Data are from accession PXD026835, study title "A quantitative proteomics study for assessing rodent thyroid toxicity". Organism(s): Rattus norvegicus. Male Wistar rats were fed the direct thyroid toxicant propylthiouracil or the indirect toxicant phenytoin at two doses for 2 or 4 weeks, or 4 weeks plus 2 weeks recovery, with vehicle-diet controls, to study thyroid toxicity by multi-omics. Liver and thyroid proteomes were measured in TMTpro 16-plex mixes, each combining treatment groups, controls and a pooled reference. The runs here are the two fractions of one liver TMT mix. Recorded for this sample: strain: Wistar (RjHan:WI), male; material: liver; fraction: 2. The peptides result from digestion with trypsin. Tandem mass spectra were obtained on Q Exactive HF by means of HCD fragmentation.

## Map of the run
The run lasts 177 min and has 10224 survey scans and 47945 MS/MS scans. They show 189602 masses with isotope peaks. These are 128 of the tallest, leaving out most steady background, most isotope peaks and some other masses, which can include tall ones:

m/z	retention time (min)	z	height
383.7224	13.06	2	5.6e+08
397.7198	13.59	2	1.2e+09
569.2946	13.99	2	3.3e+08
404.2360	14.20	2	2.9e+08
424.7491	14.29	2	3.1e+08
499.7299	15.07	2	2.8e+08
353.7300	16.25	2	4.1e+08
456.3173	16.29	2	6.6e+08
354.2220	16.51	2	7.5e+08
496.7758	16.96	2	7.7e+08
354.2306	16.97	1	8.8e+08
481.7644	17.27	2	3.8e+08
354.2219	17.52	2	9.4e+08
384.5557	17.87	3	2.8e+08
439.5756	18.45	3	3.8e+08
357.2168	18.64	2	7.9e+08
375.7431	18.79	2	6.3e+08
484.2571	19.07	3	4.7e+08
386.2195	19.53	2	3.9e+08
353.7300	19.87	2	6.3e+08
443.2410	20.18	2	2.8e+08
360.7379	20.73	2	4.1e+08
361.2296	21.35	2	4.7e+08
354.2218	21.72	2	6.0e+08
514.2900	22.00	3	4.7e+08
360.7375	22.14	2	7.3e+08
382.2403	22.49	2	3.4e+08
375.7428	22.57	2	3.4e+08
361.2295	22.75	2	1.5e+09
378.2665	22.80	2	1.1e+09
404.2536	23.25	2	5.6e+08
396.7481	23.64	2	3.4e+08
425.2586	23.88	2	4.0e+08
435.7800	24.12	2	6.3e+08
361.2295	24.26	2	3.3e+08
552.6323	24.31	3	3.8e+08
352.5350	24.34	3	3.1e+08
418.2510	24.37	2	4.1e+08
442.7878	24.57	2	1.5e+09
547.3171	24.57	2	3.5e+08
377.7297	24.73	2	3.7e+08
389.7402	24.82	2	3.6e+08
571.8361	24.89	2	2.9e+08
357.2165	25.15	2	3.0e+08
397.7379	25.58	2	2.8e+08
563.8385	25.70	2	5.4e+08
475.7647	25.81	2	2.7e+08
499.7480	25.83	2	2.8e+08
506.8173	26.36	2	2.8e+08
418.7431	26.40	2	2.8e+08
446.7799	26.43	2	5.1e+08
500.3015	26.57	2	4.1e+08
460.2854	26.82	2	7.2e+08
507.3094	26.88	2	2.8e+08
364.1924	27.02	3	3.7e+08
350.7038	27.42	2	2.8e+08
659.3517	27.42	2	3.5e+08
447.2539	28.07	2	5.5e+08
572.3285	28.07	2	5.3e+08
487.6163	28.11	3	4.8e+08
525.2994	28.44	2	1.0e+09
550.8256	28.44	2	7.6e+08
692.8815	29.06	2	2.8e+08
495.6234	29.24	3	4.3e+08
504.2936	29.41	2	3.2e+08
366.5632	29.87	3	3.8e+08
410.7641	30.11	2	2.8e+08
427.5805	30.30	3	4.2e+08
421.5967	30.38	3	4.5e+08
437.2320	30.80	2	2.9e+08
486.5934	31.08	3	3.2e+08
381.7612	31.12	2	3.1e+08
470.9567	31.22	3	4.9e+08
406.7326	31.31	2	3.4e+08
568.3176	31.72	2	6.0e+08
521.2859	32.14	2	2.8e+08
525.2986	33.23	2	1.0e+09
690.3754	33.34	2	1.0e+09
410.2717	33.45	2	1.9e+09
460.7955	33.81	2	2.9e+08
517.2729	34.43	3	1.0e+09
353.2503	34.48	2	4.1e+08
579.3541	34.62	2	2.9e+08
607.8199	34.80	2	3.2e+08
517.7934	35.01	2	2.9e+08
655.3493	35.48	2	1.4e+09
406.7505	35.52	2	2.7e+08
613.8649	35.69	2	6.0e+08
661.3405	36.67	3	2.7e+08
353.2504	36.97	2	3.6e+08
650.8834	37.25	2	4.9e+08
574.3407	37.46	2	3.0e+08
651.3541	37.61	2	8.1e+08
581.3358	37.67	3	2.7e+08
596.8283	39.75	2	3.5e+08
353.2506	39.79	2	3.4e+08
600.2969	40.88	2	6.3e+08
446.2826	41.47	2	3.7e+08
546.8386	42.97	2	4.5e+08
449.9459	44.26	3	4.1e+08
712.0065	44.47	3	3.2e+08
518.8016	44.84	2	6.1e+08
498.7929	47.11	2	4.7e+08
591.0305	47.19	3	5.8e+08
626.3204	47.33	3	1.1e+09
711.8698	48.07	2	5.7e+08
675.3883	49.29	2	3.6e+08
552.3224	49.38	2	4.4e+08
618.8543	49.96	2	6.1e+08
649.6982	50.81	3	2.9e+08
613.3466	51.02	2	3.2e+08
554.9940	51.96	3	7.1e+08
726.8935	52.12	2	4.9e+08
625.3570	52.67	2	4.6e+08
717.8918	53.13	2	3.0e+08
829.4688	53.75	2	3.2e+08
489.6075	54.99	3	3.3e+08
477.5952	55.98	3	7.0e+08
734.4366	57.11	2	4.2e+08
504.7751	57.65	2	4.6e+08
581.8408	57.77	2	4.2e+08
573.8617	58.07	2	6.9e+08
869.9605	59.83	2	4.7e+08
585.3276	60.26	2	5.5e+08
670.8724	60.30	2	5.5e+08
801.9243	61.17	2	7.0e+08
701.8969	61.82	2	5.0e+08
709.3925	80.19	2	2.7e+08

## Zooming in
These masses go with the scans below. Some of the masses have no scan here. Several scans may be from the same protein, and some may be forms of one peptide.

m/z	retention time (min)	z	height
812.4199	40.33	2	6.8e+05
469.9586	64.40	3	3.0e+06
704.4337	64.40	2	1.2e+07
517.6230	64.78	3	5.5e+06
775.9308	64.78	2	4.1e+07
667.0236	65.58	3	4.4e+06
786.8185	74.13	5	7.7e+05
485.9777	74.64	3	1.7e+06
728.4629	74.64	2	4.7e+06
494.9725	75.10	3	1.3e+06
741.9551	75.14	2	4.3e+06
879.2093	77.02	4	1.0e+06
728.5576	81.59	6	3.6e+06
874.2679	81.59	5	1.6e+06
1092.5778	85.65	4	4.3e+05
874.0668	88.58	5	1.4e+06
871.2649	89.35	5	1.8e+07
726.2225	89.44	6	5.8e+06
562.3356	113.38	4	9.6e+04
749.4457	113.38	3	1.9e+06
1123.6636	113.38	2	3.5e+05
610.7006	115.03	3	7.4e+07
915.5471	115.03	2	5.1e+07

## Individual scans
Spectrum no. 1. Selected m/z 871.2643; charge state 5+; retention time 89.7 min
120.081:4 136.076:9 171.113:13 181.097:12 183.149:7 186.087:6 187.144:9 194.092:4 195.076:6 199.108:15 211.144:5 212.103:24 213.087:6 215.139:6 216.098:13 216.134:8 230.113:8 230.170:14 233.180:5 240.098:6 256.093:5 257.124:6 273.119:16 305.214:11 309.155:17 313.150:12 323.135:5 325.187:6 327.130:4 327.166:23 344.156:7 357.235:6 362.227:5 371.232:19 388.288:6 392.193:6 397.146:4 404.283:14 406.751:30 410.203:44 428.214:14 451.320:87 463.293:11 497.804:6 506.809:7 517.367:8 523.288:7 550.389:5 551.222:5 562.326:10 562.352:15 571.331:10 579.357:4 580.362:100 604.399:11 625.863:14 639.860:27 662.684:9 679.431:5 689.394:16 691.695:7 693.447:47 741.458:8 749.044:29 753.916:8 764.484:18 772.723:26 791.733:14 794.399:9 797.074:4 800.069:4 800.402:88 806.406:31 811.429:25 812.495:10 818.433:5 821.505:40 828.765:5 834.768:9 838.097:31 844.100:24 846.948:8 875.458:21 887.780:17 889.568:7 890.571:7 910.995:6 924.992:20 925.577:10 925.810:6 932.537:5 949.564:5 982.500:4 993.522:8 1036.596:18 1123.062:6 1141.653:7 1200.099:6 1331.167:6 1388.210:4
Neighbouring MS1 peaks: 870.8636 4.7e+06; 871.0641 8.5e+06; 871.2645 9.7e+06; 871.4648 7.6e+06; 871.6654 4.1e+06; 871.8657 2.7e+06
Assignments:
y1 +K[+304.2071] 451.320
y2 +E 580.362
y3 +I 693.447
y4 +A 764.484
y5 +G 821.505
y6 +Q 949.564
y7 +S 1036.596
y9^2 +TI 625.863
b1 +[+304.2071]-V 404.283
b2 +I 517.367
b3 +S 604.399
b4 +H 741.458
b4^2 371.232
b5 +A 812.495
b5^2 406.751
b6 +I 925.577
b6^2 463.293
b7^2 +S 506.809
b8 +E 1141.653
b8^2 571.331
b9^2 +H 639.860
b10^2 +V 689.394
b11^2 +E 753.916
b12^2 +D 811.429
b13^2 +A 846.948
b14^2 +G 875.458
b15^2 +V 924.992
b16^2 +H 993.522
b16^3 662.684
b17^3 +S 691.695
b19^2 +GD 1123.062
b19^3 749.044
b20^3 +A 772.723
b21^3 +T 806.406
b22^3 +L 844.100
b23^2 +M 1331.167
b23^3 887.780
y2-18 562.352
y6-17 932.537
b4-18^2 362.227
b7-18^2 497.804
b8-18^2 562.326
b21-18^2 1200.099
internal PT-28 171.113
internal PT-18 181.097
internal LP-28 183.149
internal QG 186.087
internal TL-28 187.144
internal PT 199.108
internal LP 211.144
internal TQ-18 212.103
internal TL 215.139
internal SQ 216.098
internal TQ 230.113
internal QGA 257.124
internal SQG 273.119
internal PTQ-18 309.155
internal PTQ 327.166
internal SQGA 344.156
internal HSGD 397.146
internal PTQT 428.214
tag ion 305.214
Peptide: [+304.2071]-VISHAISEHVEDAGVHSGDATLMLPTQTISQGAIEK[+304.2071] selected as M+2 [98%]
Source protein: Carbamoyl-phosphate synthase [ammonia], mitochondrial (Cps1, P07756)

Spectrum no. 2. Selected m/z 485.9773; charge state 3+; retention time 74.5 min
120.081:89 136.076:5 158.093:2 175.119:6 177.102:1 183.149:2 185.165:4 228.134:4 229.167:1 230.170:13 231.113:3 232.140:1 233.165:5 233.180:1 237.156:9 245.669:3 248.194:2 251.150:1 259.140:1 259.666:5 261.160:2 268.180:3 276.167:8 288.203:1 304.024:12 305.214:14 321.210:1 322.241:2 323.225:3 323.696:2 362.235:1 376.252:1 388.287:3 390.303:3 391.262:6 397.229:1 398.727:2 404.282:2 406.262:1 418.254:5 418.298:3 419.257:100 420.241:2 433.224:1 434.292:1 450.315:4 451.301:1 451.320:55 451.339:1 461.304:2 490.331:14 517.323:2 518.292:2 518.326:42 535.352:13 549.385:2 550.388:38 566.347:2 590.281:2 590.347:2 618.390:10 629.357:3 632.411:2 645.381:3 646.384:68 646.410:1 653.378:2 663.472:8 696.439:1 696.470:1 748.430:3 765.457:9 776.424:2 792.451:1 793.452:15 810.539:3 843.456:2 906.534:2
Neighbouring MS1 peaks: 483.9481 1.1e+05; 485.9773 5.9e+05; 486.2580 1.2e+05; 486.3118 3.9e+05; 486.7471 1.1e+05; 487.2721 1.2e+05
Assignments:
y1 +K[+304.2071] 451.320
y2 +V 550.388
y3 +L 663.472
y4 +F 810.539
b1 +[+304.2071]-N 419.257
b2 +V 518.326
b3 +Q 646.384
b4 +F 793.452
b5 +L 906.534
y1-17 434.292
b3-17 629.357
b4-17 776.424
a1 391.262
a2 490.331
a3 618.390
a4 765.457
internal VQ 228.134
internal FL-28 233.165
internal FL 261.160
F immonium 120.081
tag ion 305.214
Peptide: [+304.2071]-NVQFLVK[+304.2071] [99%]
Source protein: Carbamoyl-phosphate synthase [ammonia], mitochondrial (Cps1, P07756)

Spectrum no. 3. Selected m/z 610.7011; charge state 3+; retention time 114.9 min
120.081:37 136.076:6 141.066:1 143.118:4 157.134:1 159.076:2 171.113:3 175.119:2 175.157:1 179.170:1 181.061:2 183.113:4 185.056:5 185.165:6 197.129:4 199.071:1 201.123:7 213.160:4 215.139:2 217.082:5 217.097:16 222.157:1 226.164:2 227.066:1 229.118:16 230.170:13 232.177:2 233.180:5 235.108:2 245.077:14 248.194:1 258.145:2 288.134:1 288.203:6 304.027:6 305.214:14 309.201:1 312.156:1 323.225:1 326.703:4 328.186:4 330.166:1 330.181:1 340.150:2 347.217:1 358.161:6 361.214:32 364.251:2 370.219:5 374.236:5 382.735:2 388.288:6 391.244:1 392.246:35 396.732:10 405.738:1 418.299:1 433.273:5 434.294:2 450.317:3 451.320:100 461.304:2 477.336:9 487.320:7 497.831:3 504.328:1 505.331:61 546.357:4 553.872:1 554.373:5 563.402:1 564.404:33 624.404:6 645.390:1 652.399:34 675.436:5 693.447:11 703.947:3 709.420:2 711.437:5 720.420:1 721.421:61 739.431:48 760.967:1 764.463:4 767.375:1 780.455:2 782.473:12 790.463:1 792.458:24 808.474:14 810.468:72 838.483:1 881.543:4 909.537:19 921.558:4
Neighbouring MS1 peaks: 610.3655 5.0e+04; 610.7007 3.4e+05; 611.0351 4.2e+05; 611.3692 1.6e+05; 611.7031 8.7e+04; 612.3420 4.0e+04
Assignments:
y1 +K[+304.2071] 451.320
y1^2 226.164
y2 +L 564.404
y3 +E 693.447
y4 +D 808.474
y5 +L 921.558
b1 +[+304.2071]-S 392.246
b2 +I 505.331
b3 +F 652.399
b4 +S 739.431
b5 +A 810.468
b6 +V 909.537
y1-17 434.294
y3-18 675.436
y4-18 790.463
b2-18 487.320
b4-18 721.421
b5-18 792.458
a1 364.251
a2 477.336
a3 624.404
a4 711.437
a5 782.473
a6 881.543
internal SA-18 141.066
internal AV-28 143.118
internal SA 159.076
internal AV 171.113
internal VL-28 185.165
internal LD-28 201.123
internal VL 213.160
internal DE-28 217.082
internal FS-18 217.097
internal DE-18 227.066
internal LD 229.118
internal FS 235.108
internal DE 245.077
internal SAV 258.145
internal VLD 328.186
internal LDE-18 340.150
internal LDE 358.161
F immonium 120.081
tag ion 305.214
Peptide: [+304.2071]-SIFSAVLDELK[+304.2071] [99%]
Source protein: Carbamoyl-phosphate synthase [ammonia], mitochondrial (Cps1, P07756)

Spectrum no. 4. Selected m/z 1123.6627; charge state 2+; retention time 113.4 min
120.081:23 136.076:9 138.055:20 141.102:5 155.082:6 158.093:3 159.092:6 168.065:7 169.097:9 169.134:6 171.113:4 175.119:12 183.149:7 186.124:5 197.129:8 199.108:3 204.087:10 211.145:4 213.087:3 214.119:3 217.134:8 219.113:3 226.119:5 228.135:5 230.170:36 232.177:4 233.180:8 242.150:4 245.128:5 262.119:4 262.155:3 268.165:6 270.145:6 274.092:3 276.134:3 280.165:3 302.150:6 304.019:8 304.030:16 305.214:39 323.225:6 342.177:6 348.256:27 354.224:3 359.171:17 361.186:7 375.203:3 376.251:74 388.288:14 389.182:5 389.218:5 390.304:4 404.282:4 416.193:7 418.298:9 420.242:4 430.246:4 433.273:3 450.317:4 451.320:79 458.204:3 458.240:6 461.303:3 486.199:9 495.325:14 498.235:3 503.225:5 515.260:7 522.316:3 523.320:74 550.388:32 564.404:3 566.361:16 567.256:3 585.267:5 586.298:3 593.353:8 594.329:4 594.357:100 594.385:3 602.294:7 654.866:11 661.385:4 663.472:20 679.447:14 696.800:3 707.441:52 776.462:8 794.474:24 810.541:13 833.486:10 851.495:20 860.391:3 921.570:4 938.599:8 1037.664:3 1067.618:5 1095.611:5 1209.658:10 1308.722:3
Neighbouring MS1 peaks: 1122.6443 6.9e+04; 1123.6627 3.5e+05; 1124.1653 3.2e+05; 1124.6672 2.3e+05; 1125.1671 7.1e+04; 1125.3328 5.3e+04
Compared with scan 2, this peptide measures about 790.40 Da heavier. Shared peaks include scan 2's y1, y2, y3 and y4. Shifted by that mass: scan 2's b1 to 1209.658 (b9 here), b2 to 1308.722 (b10 here).
Assignments:
y1 +K[+304.2071] 451.320
y2 +V 550.388
y3 +L 663.472
y4 +F 810.541
y5 +Q 938.599
y6 +V 1037.664
b1 +[+304.2071]-A 376.251
b2 +F 523.320
b3 +A 594.357
b4 +I 707.441
b5 +S 794.474
b6 +G 851.495
b8 +PF 1095.611
b9 +N 1209.658
b10 +V 1308.722
y5-17 921.570
b5-18 776.462
b6-18 833.486
a1 348.256
a2 495.325
a3 566.361
a4 679.447
a8 1067.618
internal GP 155.082
internal NV-28 186.124
internal NV 214.119
internal PF-28 217.134
internal FA 219.113
internal VQ 228.135
internal PF 245.128
internal FN 262.119
internal QF 276.134
internal GPF 302.150
internal NVQ 342.177
internal PFN 359.171
internal FNV 361.186
internal VQF 375.203
internal SGPF 389.182
internal QFL 389.218
internal GPFN 416.193
internal PFNV 458.240
internal PFNVQ 586.298
F immonium 120.081
tag ion 305.214
Peptide: [+304.2071]-AFAISGPFNVQFLVK[+304.2071] [99%]
Source protein: Carbamoyl-phosphate synthase [ammonia], mitochondrial (Cps1, P07756)

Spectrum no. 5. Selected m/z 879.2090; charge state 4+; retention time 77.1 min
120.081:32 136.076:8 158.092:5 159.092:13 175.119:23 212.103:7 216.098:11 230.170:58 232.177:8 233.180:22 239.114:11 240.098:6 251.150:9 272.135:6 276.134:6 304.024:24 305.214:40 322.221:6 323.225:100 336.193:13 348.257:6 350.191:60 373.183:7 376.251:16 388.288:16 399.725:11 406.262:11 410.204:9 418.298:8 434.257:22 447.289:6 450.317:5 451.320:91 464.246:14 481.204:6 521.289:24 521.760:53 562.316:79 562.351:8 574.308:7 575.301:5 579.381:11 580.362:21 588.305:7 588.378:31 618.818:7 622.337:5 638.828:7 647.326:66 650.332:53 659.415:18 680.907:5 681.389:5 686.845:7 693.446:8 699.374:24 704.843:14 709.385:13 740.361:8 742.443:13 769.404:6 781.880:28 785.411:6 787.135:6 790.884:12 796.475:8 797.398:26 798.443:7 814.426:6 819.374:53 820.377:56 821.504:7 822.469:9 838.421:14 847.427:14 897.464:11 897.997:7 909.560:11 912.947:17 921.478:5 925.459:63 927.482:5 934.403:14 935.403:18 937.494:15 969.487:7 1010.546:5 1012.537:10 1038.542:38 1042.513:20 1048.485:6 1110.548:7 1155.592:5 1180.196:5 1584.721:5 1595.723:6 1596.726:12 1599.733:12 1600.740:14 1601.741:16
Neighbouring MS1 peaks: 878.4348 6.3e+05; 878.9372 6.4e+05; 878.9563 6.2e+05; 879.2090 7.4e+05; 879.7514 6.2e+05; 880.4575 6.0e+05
Assignments:
y1 +K[+304.2071] 451.320
y2 +E 580.362
y3 +I 693.446
y5 +GA 821.504
b4 785.411
b7 +AGV 1012.537
b8^2 +H 575.301
b9^2 +S 618.818
b10^2 +G 647.326
b11^2 +D 704.843
b12^2 +A 740.361
b13^2 +T 790.884
b14^2 +L 847.427
b15^2 +M 912.947
b16^2 +L 969.487
y2-18 562.351
y10-17^2 681.389
b13-18^2 781.880
tag ion 305.214
Peptide: [+304.2071]-HVEDAGVHSGDATLMLPTQTISQGAIEK[+304.2071] [90%]
Source protein: Carbamoyl-phosphate synthase [ammonia], mitochondrial (Cps1, P07756)

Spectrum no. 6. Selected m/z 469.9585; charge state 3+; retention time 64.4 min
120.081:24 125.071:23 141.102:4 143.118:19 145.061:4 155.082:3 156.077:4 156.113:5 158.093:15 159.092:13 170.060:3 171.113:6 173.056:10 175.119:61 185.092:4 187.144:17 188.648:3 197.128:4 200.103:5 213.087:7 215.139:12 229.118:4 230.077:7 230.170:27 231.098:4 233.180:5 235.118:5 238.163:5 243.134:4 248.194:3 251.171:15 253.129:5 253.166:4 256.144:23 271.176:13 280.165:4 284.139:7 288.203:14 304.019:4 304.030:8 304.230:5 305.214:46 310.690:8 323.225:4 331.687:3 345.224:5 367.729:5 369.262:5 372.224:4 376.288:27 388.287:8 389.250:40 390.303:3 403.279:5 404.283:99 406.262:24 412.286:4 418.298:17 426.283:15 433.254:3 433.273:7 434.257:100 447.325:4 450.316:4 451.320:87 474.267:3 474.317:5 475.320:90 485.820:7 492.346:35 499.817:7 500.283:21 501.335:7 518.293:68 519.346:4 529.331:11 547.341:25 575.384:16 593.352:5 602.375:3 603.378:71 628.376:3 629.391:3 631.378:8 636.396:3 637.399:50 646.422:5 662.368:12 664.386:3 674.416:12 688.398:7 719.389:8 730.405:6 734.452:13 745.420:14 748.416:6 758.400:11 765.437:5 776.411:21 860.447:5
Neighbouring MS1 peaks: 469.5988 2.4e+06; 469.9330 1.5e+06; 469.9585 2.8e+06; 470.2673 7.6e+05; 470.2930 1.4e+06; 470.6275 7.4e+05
Assignments:
y1 +K[+304.2071] 451.320
y2 +W 637.399
y3 +P 734.452
y3^2 367.729
b1 +[+304.2071]-V 404.283
b2 +A 475.320
b3 +Q 603.378
b4 +A 674.416
y2-17^2 310.690
a1 376.288
a2 447.325
a3 575.384
a4 646.422
W immonium 159.092
tag ion 305.214
Peptide: [+304.2071]-VAQAPWK[+304.2071] [99%]
Source protein: Carbamoyl-phosphate synthase [ammonia], mitochondrial (Cps1, P07756)
Apparently also in the isolation window: [+304.2071]-EIDGGLETIR (3+), giving y1 175.119, y2 288.203, y3 389.250, y4 518.293, b2 547.341, y5 631.378, b3 662.368, y6 688.398, b4 719.389, y7 745.420, b5 776.411, y8 860.447

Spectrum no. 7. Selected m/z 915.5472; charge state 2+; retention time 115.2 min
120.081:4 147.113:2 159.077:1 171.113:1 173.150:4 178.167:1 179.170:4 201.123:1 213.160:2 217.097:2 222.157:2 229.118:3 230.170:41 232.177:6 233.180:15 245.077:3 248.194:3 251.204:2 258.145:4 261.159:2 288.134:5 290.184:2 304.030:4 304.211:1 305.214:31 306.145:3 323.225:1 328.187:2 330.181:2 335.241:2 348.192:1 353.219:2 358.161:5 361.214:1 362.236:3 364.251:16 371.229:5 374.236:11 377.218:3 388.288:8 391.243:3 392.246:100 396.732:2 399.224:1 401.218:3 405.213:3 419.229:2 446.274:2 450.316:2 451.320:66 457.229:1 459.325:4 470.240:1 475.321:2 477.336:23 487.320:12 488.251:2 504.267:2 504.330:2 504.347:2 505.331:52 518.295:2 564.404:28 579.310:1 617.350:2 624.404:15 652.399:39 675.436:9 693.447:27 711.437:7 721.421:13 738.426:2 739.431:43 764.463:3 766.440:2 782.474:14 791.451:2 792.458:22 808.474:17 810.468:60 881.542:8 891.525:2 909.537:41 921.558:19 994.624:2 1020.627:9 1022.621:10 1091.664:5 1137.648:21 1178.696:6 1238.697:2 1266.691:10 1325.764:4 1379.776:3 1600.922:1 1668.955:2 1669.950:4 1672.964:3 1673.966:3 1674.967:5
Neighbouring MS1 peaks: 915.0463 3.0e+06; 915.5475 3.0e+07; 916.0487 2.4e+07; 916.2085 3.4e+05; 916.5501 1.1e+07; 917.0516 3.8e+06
Same neutral mass as scan 3, in a different charge state and at about the same time. The peaks in common include scan 3's b4, b5, b6, y1, y2, y3, y4 and y5.
Assignments:
y1 +K[+304.2071] 451.320
y2 +L 564.404
y3 +E 693.447
y4 +D 808.474
y5 +L 921.558
y6 +V 1020.627
y7 +A 1091.664
y8 +S 1178.696
y9 +F 1325.764
b1 +[+304.2071]-S 392.246
b2 +I 505.331
b3 +F 652.399
b4 +S 739.431
b5 +A 810.468
b6 +V 909.537
b7 +L 1022.621
b8 +D 1137.648
b9 +E 1266.691
b10 +L 1379.776
y3-18 675.436
y4-17 791.451
b2-18 487.320
b4-18 721.421
b5-18 792.458
b6-18 891.525
a1 364.251
a2 477.336
a3 624.404
a4 711.437
a5 782.474
a6 881.542
a7 994.624
a9 1238.697
internal SA 159.077
internal AV 171.113
internal LD-28 201.123
internal VL 213.160
internal LD 229.118
internal DE 245.077
internal SAV 258.145
internal IF 261.159
internal FSA-18 288.134
internal FSA 306.145
internal VLD 328.187
internal IFS-18 330.181
internal IFS 348.192
internal LDE 358.161
internal SAVL 371.229
internal AVLD 399.224
internal FSAV 405.213
internal IFSA 419.229
internal VLDE 457.229
F immonium 120.081
tag ion 305.214
Peptide: [+304.2071]-SIFSAVLDELK[+304.2071] [99%]
Source protein: Carbamoyl-phosphate synthase [ammonia], mitochondrial (Cps1, P07756)

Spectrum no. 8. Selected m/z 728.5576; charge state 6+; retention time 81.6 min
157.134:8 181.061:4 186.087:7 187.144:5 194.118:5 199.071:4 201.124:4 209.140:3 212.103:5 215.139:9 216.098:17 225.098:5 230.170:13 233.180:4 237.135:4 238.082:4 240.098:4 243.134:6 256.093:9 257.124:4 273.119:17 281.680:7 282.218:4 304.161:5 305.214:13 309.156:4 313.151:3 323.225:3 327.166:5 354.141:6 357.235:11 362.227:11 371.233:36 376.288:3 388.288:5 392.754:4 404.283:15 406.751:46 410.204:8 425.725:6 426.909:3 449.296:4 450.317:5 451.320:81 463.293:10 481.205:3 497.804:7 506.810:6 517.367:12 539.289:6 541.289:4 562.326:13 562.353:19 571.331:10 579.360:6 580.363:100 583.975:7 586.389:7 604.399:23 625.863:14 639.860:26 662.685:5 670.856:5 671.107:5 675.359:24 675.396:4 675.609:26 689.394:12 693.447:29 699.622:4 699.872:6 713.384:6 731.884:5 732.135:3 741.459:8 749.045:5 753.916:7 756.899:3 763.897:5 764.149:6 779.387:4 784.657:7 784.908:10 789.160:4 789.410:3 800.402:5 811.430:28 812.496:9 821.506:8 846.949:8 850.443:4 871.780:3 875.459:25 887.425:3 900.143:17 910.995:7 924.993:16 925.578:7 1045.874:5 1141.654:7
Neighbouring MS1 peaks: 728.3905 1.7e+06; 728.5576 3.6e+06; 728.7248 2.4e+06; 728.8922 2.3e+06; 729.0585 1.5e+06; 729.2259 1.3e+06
Against scan 5, the neutral mass is about 852.50 Da heavier. Shared peaks include scan 5's y1, y2, y3 and y5.
Assignments:
y1 +K[+304.2071] 451.320
y2 +E 580.363
y3 +I 693.447
y5 +GA 821.506
y9^2 625.863
b1 +[+304.2071]-V 404.283
b2 +I 517.367
b3 +S 604.399
b4 +H 741.459
b4^2 371.233
b5 +A 812.496
b5^2 406.751
b6 +I 925.578
b6^2 463.293
b7^2 +S 506.810
b8 +E 1141.654
b8^2 571.331
b9^2 +H 639.860
b9^3 426.909
b10^2 +V 689.394
b11^2 +E 753.916
b12^2 +D 811.430
b12^3 541.289
b13^2 +A 846.949
b14^2 +G 875.459
b14^3 583.975
b15^2 +V 924.993
b16^3 +H 662.685
b19^3 +SGD 749.045
y2-18 562.353
y2-18^2 281.680
b3-18 586.389
b4-18^2 362.227
b7-18^2 497.804
b8-18^2 562.326
a1 376.288
internal QG 186.087
internal TL-28 187.144
internal IS 201.124
internal HV-28 209.140
internal TL 215.139
internal SQ 216.098
internal SH 225.098
internal HV 237.135
internal IE 243.134
internal QGA 257.124
internal SQG 273.119
internal PTQ-18 309.156
internal PTQ 327.166
internal SEH 354.141
internal HVED 481.205
tag ion 305.214
Peptide: [+304.2071]-VISHAISEHVEDAGVHSGDATLM[+15.9949]LPTQTISQGAIEK[+304.2071] [90%]
Source protein: Carbamoyl-phosphate synthase [ammonia], mitochondrial (Cps1, P07756)

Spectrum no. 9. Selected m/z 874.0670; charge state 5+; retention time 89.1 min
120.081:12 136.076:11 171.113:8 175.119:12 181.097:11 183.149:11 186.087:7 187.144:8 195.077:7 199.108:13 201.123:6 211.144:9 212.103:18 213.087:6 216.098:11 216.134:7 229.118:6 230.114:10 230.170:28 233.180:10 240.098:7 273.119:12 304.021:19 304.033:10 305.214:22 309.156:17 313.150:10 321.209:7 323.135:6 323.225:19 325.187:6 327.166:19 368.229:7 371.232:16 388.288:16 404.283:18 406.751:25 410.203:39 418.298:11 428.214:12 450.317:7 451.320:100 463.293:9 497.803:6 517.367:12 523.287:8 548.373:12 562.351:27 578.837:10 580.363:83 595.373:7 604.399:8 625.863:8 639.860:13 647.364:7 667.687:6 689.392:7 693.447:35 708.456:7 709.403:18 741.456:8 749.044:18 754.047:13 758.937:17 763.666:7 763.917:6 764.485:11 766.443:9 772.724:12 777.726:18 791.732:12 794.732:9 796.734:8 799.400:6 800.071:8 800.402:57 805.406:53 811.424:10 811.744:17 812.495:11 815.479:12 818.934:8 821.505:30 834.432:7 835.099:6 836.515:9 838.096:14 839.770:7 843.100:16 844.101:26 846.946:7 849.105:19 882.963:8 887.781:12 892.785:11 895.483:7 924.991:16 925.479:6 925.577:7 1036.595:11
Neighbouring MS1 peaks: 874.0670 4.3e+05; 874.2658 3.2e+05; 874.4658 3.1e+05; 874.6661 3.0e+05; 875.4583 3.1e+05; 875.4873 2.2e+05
The same neutral mass as scan 8, at another charge, but 7 min later. Recurring here: that scan's b13^2, b15^2, b19^3, y1, y2, y3, y5 and y9^2.
Assignments:
y1 +K[+304.2071] 451.320
y2 +E 580.363
y3 +I 693.447
y4 +A 764.485
y5 +G 821.505
y7 +SQ 1036.595
y9^2 +TI 625.863
b1 +[+304.2071]-V 404.283
b2 +I 517.367
b3 +S 604.399
b4 +H 741.456
b4^2 371.232
b5 +A 812.495
b5^2 406.751
b6 +I 925.577
b6^2 463.293
b9^2 +SEH 639.860
b10^2 +V 689.392
b12^2 +ED 811.424
b13^2 +A 846.946
b15^2 +GV 924.991
b19^3 749.044
b20^3 +A 772.724
b22^3 +TL 844.101
y2-18 562.351
b7-18^2 497.803
internal SQG 273.119
internal PTQ-18 309.156
internal PTQ 327.166
internal PTQT 428.214
tag ion 305.214
Peptide: [+304.2071]-VISHAISEHVEDAGVHSGDATLM[+15.9949]LPTQTISQGAIEK[+304.2071] [99%]
Source protein: Carbamoyl-phosphate synthase [ammonia], mitochondrial (Cps1, P07756)

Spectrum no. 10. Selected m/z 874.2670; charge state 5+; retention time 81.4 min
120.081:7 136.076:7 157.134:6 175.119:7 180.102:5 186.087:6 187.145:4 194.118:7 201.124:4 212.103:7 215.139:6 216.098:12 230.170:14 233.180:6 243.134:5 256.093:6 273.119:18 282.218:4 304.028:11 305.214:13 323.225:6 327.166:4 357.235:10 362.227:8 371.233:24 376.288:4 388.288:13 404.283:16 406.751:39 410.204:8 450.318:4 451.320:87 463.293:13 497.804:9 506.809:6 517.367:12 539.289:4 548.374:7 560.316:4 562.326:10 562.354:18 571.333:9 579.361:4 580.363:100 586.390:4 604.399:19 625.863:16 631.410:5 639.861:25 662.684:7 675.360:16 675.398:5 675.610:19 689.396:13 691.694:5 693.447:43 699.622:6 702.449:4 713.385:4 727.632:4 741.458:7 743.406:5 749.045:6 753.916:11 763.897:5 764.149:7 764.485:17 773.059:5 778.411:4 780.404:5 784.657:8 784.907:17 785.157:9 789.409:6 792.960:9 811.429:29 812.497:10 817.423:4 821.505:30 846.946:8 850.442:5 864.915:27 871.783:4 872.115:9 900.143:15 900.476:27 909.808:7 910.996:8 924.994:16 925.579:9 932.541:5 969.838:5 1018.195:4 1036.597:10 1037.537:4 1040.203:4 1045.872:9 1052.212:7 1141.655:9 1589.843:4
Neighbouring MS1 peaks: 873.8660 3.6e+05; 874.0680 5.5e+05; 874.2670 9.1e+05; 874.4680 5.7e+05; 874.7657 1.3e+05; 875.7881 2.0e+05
Assignments:
y1 +K[+304.2071] 451.320
y2 +E 580.363
y3 +I 693.447
y4 +A 764.485
y5 +G 821.505
y7 +SQ 1036.597
y9^2 +TI 625.863
b1 +[+304.2071]-V 404.283
b2 +I 517.367
b3 +S 604.399
b4 +H 741.458
b4^2 371.233
b5 +A 812.497
b5^2 406.751
b6 +I 925.579
b6^2 463.293
b7^2 +S 506.809
b8 +E 1141.655
b8^2 571.333
b9^2 +H 639.861
b10^2 +V 689.396
b11^2 +E 753.916
b12^2 +D 811.429
b13^2 +A 846.946
b15^2 +GV 924.994
b16^3 +H 662.684
b17^3 +S 691.694
b19^3 +GD 749.045
y2-18 562.354
y6-17 932.541
b3-18 586.390
b4-18^2 362.227
b7-18^2 497.804
b8-18^2 562.326
a1 376.288
internal QG 186.087
internal TL-28 187.145
internal IS 201.124
internal TL 215.139
internal SQ 216.098
internal IE 243.134
internal SQG 273.119
internal PTQ 327.166
tag ion 305.214
Peptide: [+304.2071]-VISHAISEHVEDAGVHSGDATLM[+15.9949]LPTQTISQGAIEK[+304.2071] selected as M+1 [98%]
Source protein: Carbamoyl-phosphate synthase [ammonia], mitochondrial (Cps1, P07756)

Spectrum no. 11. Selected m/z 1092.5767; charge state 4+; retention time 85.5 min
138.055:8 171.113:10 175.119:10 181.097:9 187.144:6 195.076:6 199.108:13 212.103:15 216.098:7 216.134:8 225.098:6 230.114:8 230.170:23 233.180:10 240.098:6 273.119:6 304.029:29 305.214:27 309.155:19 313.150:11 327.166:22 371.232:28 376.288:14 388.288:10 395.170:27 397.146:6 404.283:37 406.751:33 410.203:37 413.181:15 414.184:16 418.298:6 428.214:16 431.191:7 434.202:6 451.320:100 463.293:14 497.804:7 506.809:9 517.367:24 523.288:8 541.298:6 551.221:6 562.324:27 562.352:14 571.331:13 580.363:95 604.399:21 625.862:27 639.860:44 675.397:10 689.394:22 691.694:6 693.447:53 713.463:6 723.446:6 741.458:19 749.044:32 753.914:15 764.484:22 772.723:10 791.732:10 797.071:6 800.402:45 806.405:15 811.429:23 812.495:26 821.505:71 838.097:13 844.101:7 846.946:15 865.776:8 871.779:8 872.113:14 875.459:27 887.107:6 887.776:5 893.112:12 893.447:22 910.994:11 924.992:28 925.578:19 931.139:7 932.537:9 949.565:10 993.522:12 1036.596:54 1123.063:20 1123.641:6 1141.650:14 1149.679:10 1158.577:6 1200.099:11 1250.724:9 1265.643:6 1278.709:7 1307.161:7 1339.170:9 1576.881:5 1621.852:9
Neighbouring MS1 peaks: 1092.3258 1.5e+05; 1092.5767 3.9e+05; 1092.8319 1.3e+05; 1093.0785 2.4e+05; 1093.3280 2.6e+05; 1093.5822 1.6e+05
Assignments:
y1 +K[+304.2071] 451.320
y2 +E 580.363
y3 +I 693.447
y4 +A 764.484
y5 +G 821.505
y6 +Q 949.565
y7 +S 1036.596
y8 +I 1149.679
y9 +T 1250.724
y9^2 625.862
y12 +PTQ 1576.881
b1 +[+304.2071]-V 404.283
b2 +I 517.367
b3 +S 604.399
b4 +H 741.458
b4^2 371.232
b5 +A 812.495
b5^2 406.751
b6 +I 925.578
b6^2 463.293
b7^2 +S 506.809
b8 +E 1141.650
b8^2 571.331
b9 +H 1278.709
b9^2 639.860
b10^2 +V 689.394
b11^2 +E 753.914
b12 +D 1621.852
b12^2 811.429
b13^2 +A 846.946
b14^2 +G 875.459
b15^2 +V 924.992
b16^2 +H 993.522
b17^3 +S 691.694
b19^2 +GD 1123.063
b19^3 749.044
b20^2 +A 1158.577
b20^3 772.723
b21^3 +T 806.405
b22^2 +L 1265.643
b22^3 844.101
b23^2 +M[+15.9949] 1339.170
b23^3 893.112
y2-18 562.352
y6-17 932.537
b4-18 723.446
b7-18^2 497.804
b8-18 1123.641
b8-18^2 562.324
b21-18^2 1200.099
a1 376.288
a4 713.463
internal PT-28 171.113
internal PT-18 181.097
internal PT 199.108
internal TQ-18 212.103
internal SQ 216.098
internal SH 225.098
internal TQ 230.114
internal SQG 273.119
internal PTQ-18 309.155
internal PTQ 327.166
internal HSGD 397.146
internal PTQT 428.214
internal PTQTI 541.298
tag ion 305.214
b23^3 iso1 893.447
Peptide: [+304.2071]-VISHAISEHVEDAGVHSGDATLM[+15.9949]LPTQTISQGAIEK[+304.2071] selected as M+1 [99%]
Source protein: Carbamoyl-phosphate synthase [ammonia], mitochondrial (Cps1, P07756)

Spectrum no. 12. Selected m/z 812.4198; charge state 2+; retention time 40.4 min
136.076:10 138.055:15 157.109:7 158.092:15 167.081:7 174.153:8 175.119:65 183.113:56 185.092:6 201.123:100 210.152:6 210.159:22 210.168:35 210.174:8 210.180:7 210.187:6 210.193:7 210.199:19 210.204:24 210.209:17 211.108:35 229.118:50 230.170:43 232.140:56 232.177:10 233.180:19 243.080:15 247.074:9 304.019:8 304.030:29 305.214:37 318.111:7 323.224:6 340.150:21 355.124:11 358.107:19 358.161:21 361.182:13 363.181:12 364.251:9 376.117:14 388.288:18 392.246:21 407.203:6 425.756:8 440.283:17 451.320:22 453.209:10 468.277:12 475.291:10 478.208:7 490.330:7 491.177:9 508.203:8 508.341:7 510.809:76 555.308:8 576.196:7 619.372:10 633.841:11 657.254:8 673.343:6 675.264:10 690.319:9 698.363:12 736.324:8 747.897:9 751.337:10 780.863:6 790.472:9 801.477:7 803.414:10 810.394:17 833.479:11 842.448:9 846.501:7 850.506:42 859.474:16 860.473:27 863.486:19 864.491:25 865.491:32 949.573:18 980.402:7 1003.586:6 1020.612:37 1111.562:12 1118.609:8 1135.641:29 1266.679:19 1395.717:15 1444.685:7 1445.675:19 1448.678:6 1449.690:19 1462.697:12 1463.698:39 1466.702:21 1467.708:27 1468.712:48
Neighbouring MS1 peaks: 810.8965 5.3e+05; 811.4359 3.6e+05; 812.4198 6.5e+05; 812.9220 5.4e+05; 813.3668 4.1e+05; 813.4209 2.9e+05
Assignments:
y1 +R 175.119
y2 +G 232.140
y3 +E 361.182
y5 +GK[+304.2071] 850.506
y6 +V 949.573
y6^2 475.291
y7 +A 1020.612
y7^2 510.809
y8 +D 1135.641
y9 +M 1266.679
y9^2 633.841
y10 +E 1395.717
y10^2 698.363
y11^2 +V 747.897
b2 +EV 229.118
b3 +E 358.161
b6 +MDA 675.264
y1-18 157.109
y1-17 158.092
y5-17 833.479
y7-17 1003.586
y8-17 1118.609
b2-18 211.108
b3-18 340.150
b6-18 657.254
a2 201.123
precursor-18^2 803.414
internal MDA 318.111
internal EMD-18 358.107
internal EMD 376.117
internal GK[+304.2071]E 619.372
tag ion 305.214
Peptide: EVEMDAVGK[+304.2071]EGR [99%]
Source protein: Carbamoyl-phosphate synthase [ammonia], mitochondrial (Cps1, P07756)

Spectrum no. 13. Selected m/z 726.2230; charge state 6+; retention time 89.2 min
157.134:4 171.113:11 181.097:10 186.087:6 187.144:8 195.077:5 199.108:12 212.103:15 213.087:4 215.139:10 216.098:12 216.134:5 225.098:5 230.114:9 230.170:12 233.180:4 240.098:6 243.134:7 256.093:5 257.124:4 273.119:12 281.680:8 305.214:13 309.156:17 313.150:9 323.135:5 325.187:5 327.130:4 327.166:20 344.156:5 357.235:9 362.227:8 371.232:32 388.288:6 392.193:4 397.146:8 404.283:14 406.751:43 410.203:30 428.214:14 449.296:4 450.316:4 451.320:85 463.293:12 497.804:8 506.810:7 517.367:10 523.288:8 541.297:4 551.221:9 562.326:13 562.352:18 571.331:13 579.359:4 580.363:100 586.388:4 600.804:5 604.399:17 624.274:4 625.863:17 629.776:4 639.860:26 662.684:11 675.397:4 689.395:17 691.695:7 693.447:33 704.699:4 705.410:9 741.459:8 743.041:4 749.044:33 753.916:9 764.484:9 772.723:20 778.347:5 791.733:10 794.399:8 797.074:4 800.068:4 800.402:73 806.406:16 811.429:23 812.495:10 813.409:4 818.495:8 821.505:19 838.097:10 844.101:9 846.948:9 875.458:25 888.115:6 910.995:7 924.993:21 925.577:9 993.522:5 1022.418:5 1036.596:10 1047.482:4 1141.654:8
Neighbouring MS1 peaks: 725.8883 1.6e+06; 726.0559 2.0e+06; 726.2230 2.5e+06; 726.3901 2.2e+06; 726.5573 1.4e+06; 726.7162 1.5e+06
Assignments:
y1 +K[+304.2071] 451.320
y2 +E 580.363
y3 +I 693.447
y4 +A 764.484
y5 +G 821.505
y7 +SQ 1036.596
y9^2 +TI 625.863
b1 +[+304.2071]-V 404.283
b2 +I 517.367
b3 +S 604.399
b4 +H 741.459
b4^2 371.232
b5 +A 812.495
b5^2 406.751
b6 +I 925.577
b6^2 463.293
b7^2 +S 506.810
b8 +E 1141.654
b8^2 571.331
b9^2 +H 639.860
b10^2 +V 689.395
b11^2 +E 753.916
b12^2 +D 811.429
b13^2 +A 846.948
b14^2 +G 875.458
b15^2 +V 924.993
b16^2 +H 993.522
b16^3 662.684
b17^3 +S 691.695
b19^3 +GD 749.044
b20^3 +A 772.723
b21^3 +T 806.406
b22^3 +L 844.101
y2-18 562.352
y2-18^2 281.680
b3-18 586.388
b4-18^2 362.227
b7-18^2 497.804
b8-18^2 562.326
internal PT-28 171.113
internal PT-18 181.097
internal QG 186.087
internal TL-28 187.144
internal PT 199.108
internal TQ-18 212.103
internal TL 215.139
internal SQ 216.098
internal SH 225.098
internal TQ 230.114
internal IE 243.134
internal QGA 257.124
internal SQG 273.119
internal PTQ-18 309.156
internal PTQ 327.166
internal SQGA 344.156
internal HSGD 397.146
internal PTQT 428.214
internal PTQTI 541.297
tag ion 305.214
Peptide: [+304.2071]-VISHAISEHVEDAGVHSGDATLMLPTQTISQGAIEK[+304.2071] selected as M+2 [99%]
Source protein: Carbamoyl-phosphate synthase [ammonia], mitochondrial (Cps1, P07756)

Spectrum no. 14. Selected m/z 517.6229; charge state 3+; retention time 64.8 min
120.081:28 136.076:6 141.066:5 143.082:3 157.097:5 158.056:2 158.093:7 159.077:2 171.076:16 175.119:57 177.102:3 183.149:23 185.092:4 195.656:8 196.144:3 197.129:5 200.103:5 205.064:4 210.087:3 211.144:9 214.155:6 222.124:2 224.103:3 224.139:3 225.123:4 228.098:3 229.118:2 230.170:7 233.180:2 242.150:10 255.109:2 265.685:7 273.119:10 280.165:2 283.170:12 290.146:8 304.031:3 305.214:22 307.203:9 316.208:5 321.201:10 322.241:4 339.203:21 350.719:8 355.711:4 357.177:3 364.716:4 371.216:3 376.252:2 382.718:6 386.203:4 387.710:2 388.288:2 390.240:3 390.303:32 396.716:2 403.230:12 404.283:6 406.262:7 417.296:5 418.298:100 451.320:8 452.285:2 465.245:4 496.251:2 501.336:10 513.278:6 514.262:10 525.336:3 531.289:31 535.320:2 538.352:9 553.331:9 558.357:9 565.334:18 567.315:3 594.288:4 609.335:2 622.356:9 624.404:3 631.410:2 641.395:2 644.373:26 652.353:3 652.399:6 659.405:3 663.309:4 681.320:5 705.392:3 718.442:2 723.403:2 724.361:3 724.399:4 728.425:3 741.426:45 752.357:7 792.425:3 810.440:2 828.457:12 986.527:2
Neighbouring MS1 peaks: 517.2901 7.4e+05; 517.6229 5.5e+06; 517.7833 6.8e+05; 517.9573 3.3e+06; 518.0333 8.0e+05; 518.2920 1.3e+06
Assignments:
y1 +R 175.119
y2 +D 290.146
y3 +I 403.230
y4 +Q 531.289
y5 +L 644.373
y6 +P 741.426
y6^2 371.216
y7 +S 828.457
y9 +GT 986.527
b1 +[+304.2071]-I 418.298
b2 +M[+15.9949] 565.334
b3 +G 622.356
b4 +T 723.403
b5 +S 810.440
y1-17 158.093
y2-17 273.119
y3-17 386.203
y4-18 513.278
y4-17 514.262
y6-17 724.399
b2-64 501.336
b3-64 558.357
b4-64 659.405
b4-18 705.392
b5-18 792.425
a1 390.303
internal GT-18 141.066
internal SP-28 157.097
internal GT 159.077
internal PL-28 183.149
internal SP 185.092
internal M[+15.9949]G 205.064
internal PL 211.144
internal LQ-28 214.155
internal ID 229.118
internal LQ 242.150
internal PLQ 339.203
internal QID 357.177
internal PLQI 452.285
internal PLQID 567.315
tag ion 305.214
Peptide: [+304.2071]-IM[+15.9949]GTSPLQIDR [99%]
Source protein: Carbamoyl-phosphate synthase [ammonia], mitochondrial (Cps1, P07756)

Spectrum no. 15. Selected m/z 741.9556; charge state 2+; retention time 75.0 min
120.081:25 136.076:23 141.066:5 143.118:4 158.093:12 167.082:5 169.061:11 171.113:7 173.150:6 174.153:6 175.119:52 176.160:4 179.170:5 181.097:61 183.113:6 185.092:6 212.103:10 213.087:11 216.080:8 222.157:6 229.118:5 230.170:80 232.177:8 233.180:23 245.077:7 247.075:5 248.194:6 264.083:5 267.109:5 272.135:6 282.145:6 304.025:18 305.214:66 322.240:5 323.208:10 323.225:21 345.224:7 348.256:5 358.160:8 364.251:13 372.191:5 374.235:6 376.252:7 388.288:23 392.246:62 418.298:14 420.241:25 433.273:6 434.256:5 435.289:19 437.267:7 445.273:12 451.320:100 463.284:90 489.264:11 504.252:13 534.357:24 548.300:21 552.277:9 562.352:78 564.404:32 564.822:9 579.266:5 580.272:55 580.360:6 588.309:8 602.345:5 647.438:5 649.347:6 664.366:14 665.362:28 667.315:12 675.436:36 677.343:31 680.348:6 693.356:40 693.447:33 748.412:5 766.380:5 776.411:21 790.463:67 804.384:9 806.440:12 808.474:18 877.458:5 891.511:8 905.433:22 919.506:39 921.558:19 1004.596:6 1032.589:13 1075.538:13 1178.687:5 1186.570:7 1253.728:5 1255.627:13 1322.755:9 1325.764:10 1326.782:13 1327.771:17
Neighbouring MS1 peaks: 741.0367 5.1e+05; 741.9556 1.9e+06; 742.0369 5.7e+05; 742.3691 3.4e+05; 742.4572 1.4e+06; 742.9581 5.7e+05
Relative to scan 7, the neutral mass is about 347.18 Da lighter. The peaks in common include that scan's b1, y1, y2, y3, y4 and y5. Moved by the same mass: scan 7's b5 to 463.284 (b2 here), b6 to 562.352 (b3 here), b7 to 675.436 (b4 here), b8 to 790.463 (b5 here), b9 to 919.506 (b6 here).
Assignments:
y1 +K[+304.2071] 451.320
y2 +L 564.404
y3 +E 693.447
y4 +D 808.474
y5 +L 921.558
b1 +[+304.2071]-S 392.246
b2 +A 463.284
b3 +V 562.352
b4 +L 675.436
b5 +D 790.463
b6 +E 919.506
b7 +L 1032.589
b2-18 445.273
a1 364.251
a2 435.289
a3 534.357
a4 647.438
a6 891.511
a7 1004.596
internal LDE 358.160
tag ion 305.214
Peptide: [+304.2071]-SAVLDELK[+304.2071] [99%]
Source protein: Carbamoyl-phosphate synthase [ammonia], mitochondrial (Cps1, P07756)

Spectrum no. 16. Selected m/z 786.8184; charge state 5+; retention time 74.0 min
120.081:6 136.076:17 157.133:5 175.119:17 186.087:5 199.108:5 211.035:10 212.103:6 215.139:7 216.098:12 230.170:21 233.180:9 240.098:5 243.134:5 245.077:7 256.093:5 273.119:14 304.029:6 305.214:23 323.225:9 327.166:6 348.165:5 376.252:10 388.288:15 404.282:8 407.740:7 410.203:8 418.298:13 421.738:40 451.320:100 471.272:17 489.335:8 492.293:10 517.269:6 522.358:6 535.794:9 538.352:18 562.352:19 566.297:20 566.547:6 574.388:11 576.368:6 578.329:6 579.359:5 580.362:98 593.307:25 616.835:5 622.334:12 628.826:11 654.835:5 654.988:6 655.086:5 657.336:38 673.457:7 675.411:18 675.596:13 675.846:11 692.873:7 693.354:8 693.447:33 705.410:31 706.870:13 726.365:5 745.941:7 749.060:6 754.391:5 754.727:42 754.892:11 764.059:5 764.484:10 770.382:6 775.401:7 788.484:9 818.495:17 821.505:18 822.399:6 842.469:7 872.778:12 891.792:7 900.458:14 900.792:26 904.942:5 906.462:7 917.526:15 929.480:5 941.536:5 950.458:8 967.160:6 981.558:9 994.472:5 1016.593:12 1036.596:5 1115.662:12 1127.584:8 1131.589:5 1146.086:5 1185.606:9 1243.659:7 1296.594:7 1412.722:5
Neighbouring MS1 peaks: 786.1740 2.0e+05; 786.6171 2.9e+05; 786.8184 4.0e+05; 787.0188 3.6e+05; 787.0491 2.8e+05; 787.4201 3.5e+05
Against scan 9, the neutral mass is about 436.24 Da lighter. The peaks in common include scan 9's y1, y2, y3, y4, y5 and y7. Moved by the same mass, divided by the ion's charge: that scan's b5 to 376.252 (b1 here), b6 to 489.335 (b2 here), b9^2 to 421.738 (b5^2 here), b10^2 to 471.272 (b6^2 here), b12^2 to 593.307 (b8^2 here).
Assignments:
y1 +K[+304.2071] 451.320
y2 +E 580.362
y3 +I 693.447
y4 +A 764.484
y5 +G 821.505
y7 +SQ 1036.596
b1 +[+304.2071]-A 376.252
b2 +I 489.335
b3 +S 576.368
b4 +E 705.410
b5 +H 842.469
b5^2 421.738
b6 +V 941.536
b6^2 471.272
b7^2 +E 535.794
b8 +D 1185.606
b8^2 593.307
b9^2 +A 628.826
b10^2 +G 657.336
b11 +V 1412.722
b11^2 706.870
b12^2 +H 775.401
b12^3 517.269
b15^2 +SGD 904.942
y2-18 562.352
internal QG 186.087
internal PT 199.108
internal TL 215.139
internal SQ 216.098
internal IE 243.134
internal ED 245.077
internal SQG 273.119
internal PTQ 327.166
tag ion 305.214
Peptide: [+304.2071]-AISEHVEDAGVHSGDATLM[+15.9949]LPTQTISQGAIEK[+304.2071] [90%]
Source protein: Carbamoyl-phosphate synthase [ammonia], mitochondrial (Cps1, P07756)

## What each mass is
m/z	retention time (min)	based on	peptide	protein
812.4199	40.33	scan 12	EVEMDAVGK[+304.2071]EGR	Cps1
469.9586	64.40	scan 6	[+304.2071]-VAQAPWK[+304.2071]	Cps1
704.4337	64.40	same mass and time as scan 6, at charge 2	[+304.2071]-VAQAPWK[+304.2071]	Cps1
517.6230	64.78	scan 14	[+304.2071]-IM[+15.9949]GTSPLQIDR	Cps1
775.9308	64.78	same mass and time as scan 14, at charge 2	[+304.2071]-IM[+15.9949]GTSPLQIDR	Cps1
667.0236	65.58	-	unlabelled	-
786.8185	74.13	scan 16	[+304.2071]-AISEHVEDAGVHSGDATLM[+15.9949]LPTQTISQGAIEK[+304.2071]	Cps1
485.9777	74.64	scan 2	[+304.2071]-NVQFLVK[+304.2071]	Cps1
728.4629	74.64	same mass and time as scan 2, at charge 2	[+304.2071]-NVQFLVK[+304.2071]	Cps1
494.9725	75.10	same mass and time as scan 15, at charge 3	[+304.2071]-SAVLDELK[+304.2071]	Cps1
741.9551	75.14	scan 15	[+304.2071]-SAVLDELK[+304.2071]	Cps1
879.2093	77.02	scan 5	[+304.2071]-HVEDAGVHSGDATLMLPTQTISQGAIEK[+304.2071]	Cps1
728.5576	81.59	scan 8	[+304.2071]-VISHAISEHVEDAGVHSGDATLM[+15.9949]LPTQTISQGAIEK[+304.2071]	Cps1
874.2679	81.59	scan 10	[+304.2071]-VISHAISEHVEDAGVHSGDATLM[+15.9949]LPTQTISQGAIEK[+304.2071] selected as M+1	Cps1
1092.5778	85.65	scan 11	[+304.2071]-VISHAISEHVEDAGVHSGDATLM[+15.9949]LPTQTISQGAIEK[+304.2071] selected as M+1	Cps1
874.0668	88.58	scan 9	[+304.2071]-VISHAISEHVEDAGVHSGDATLM[+15.9949]LPTQTISQGAIEK[+304.2071]	Cps1
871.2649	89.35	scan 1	[+304.2071]-VISHAISEHVEDAGVHSGDATLMLPTQTISQGAIEK[+304.2071] selected as M+2	Cps1
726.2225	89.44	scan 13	[+304.2071]-VISHAISEHVEDAGVHSGDATLMLPTQTISQGAIEK[+304.2071] selected as M+2	Cps1
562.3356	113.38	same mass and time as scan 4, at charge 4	[+304.2071]-AFAISGPFNVQFLVK[+304.2071]	Cps1
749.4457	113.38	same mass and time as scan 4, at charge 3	[+304.2071]-AFAISGPFNVQFLVK[+304.2071]	Cps1
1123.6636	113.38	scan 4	[+304.2071]-AFAISGPFNVQFLVK[+304.2071]	Cps1
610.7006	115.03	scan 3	[+304.2071]-SIFSAVLDELK[+304.2071]	Cps1
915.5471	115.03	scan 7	[+304.2071]-SIFSAVLDELK[+304.2071]	Cps1

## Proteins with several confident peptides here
- Scans 1, 2, 3, 4, 5, 6, 7, 8, 9, 10, 11, 12, 13, 14, 15 and 16: 10 peptides of Carbamoyl-phosphate synthase [ammonia], mitochondrial (Cps1, P07756). These scans cover residues 1075-1085, 1090-1107, 1175-1222 and 1233-1247 of its 1500 residues.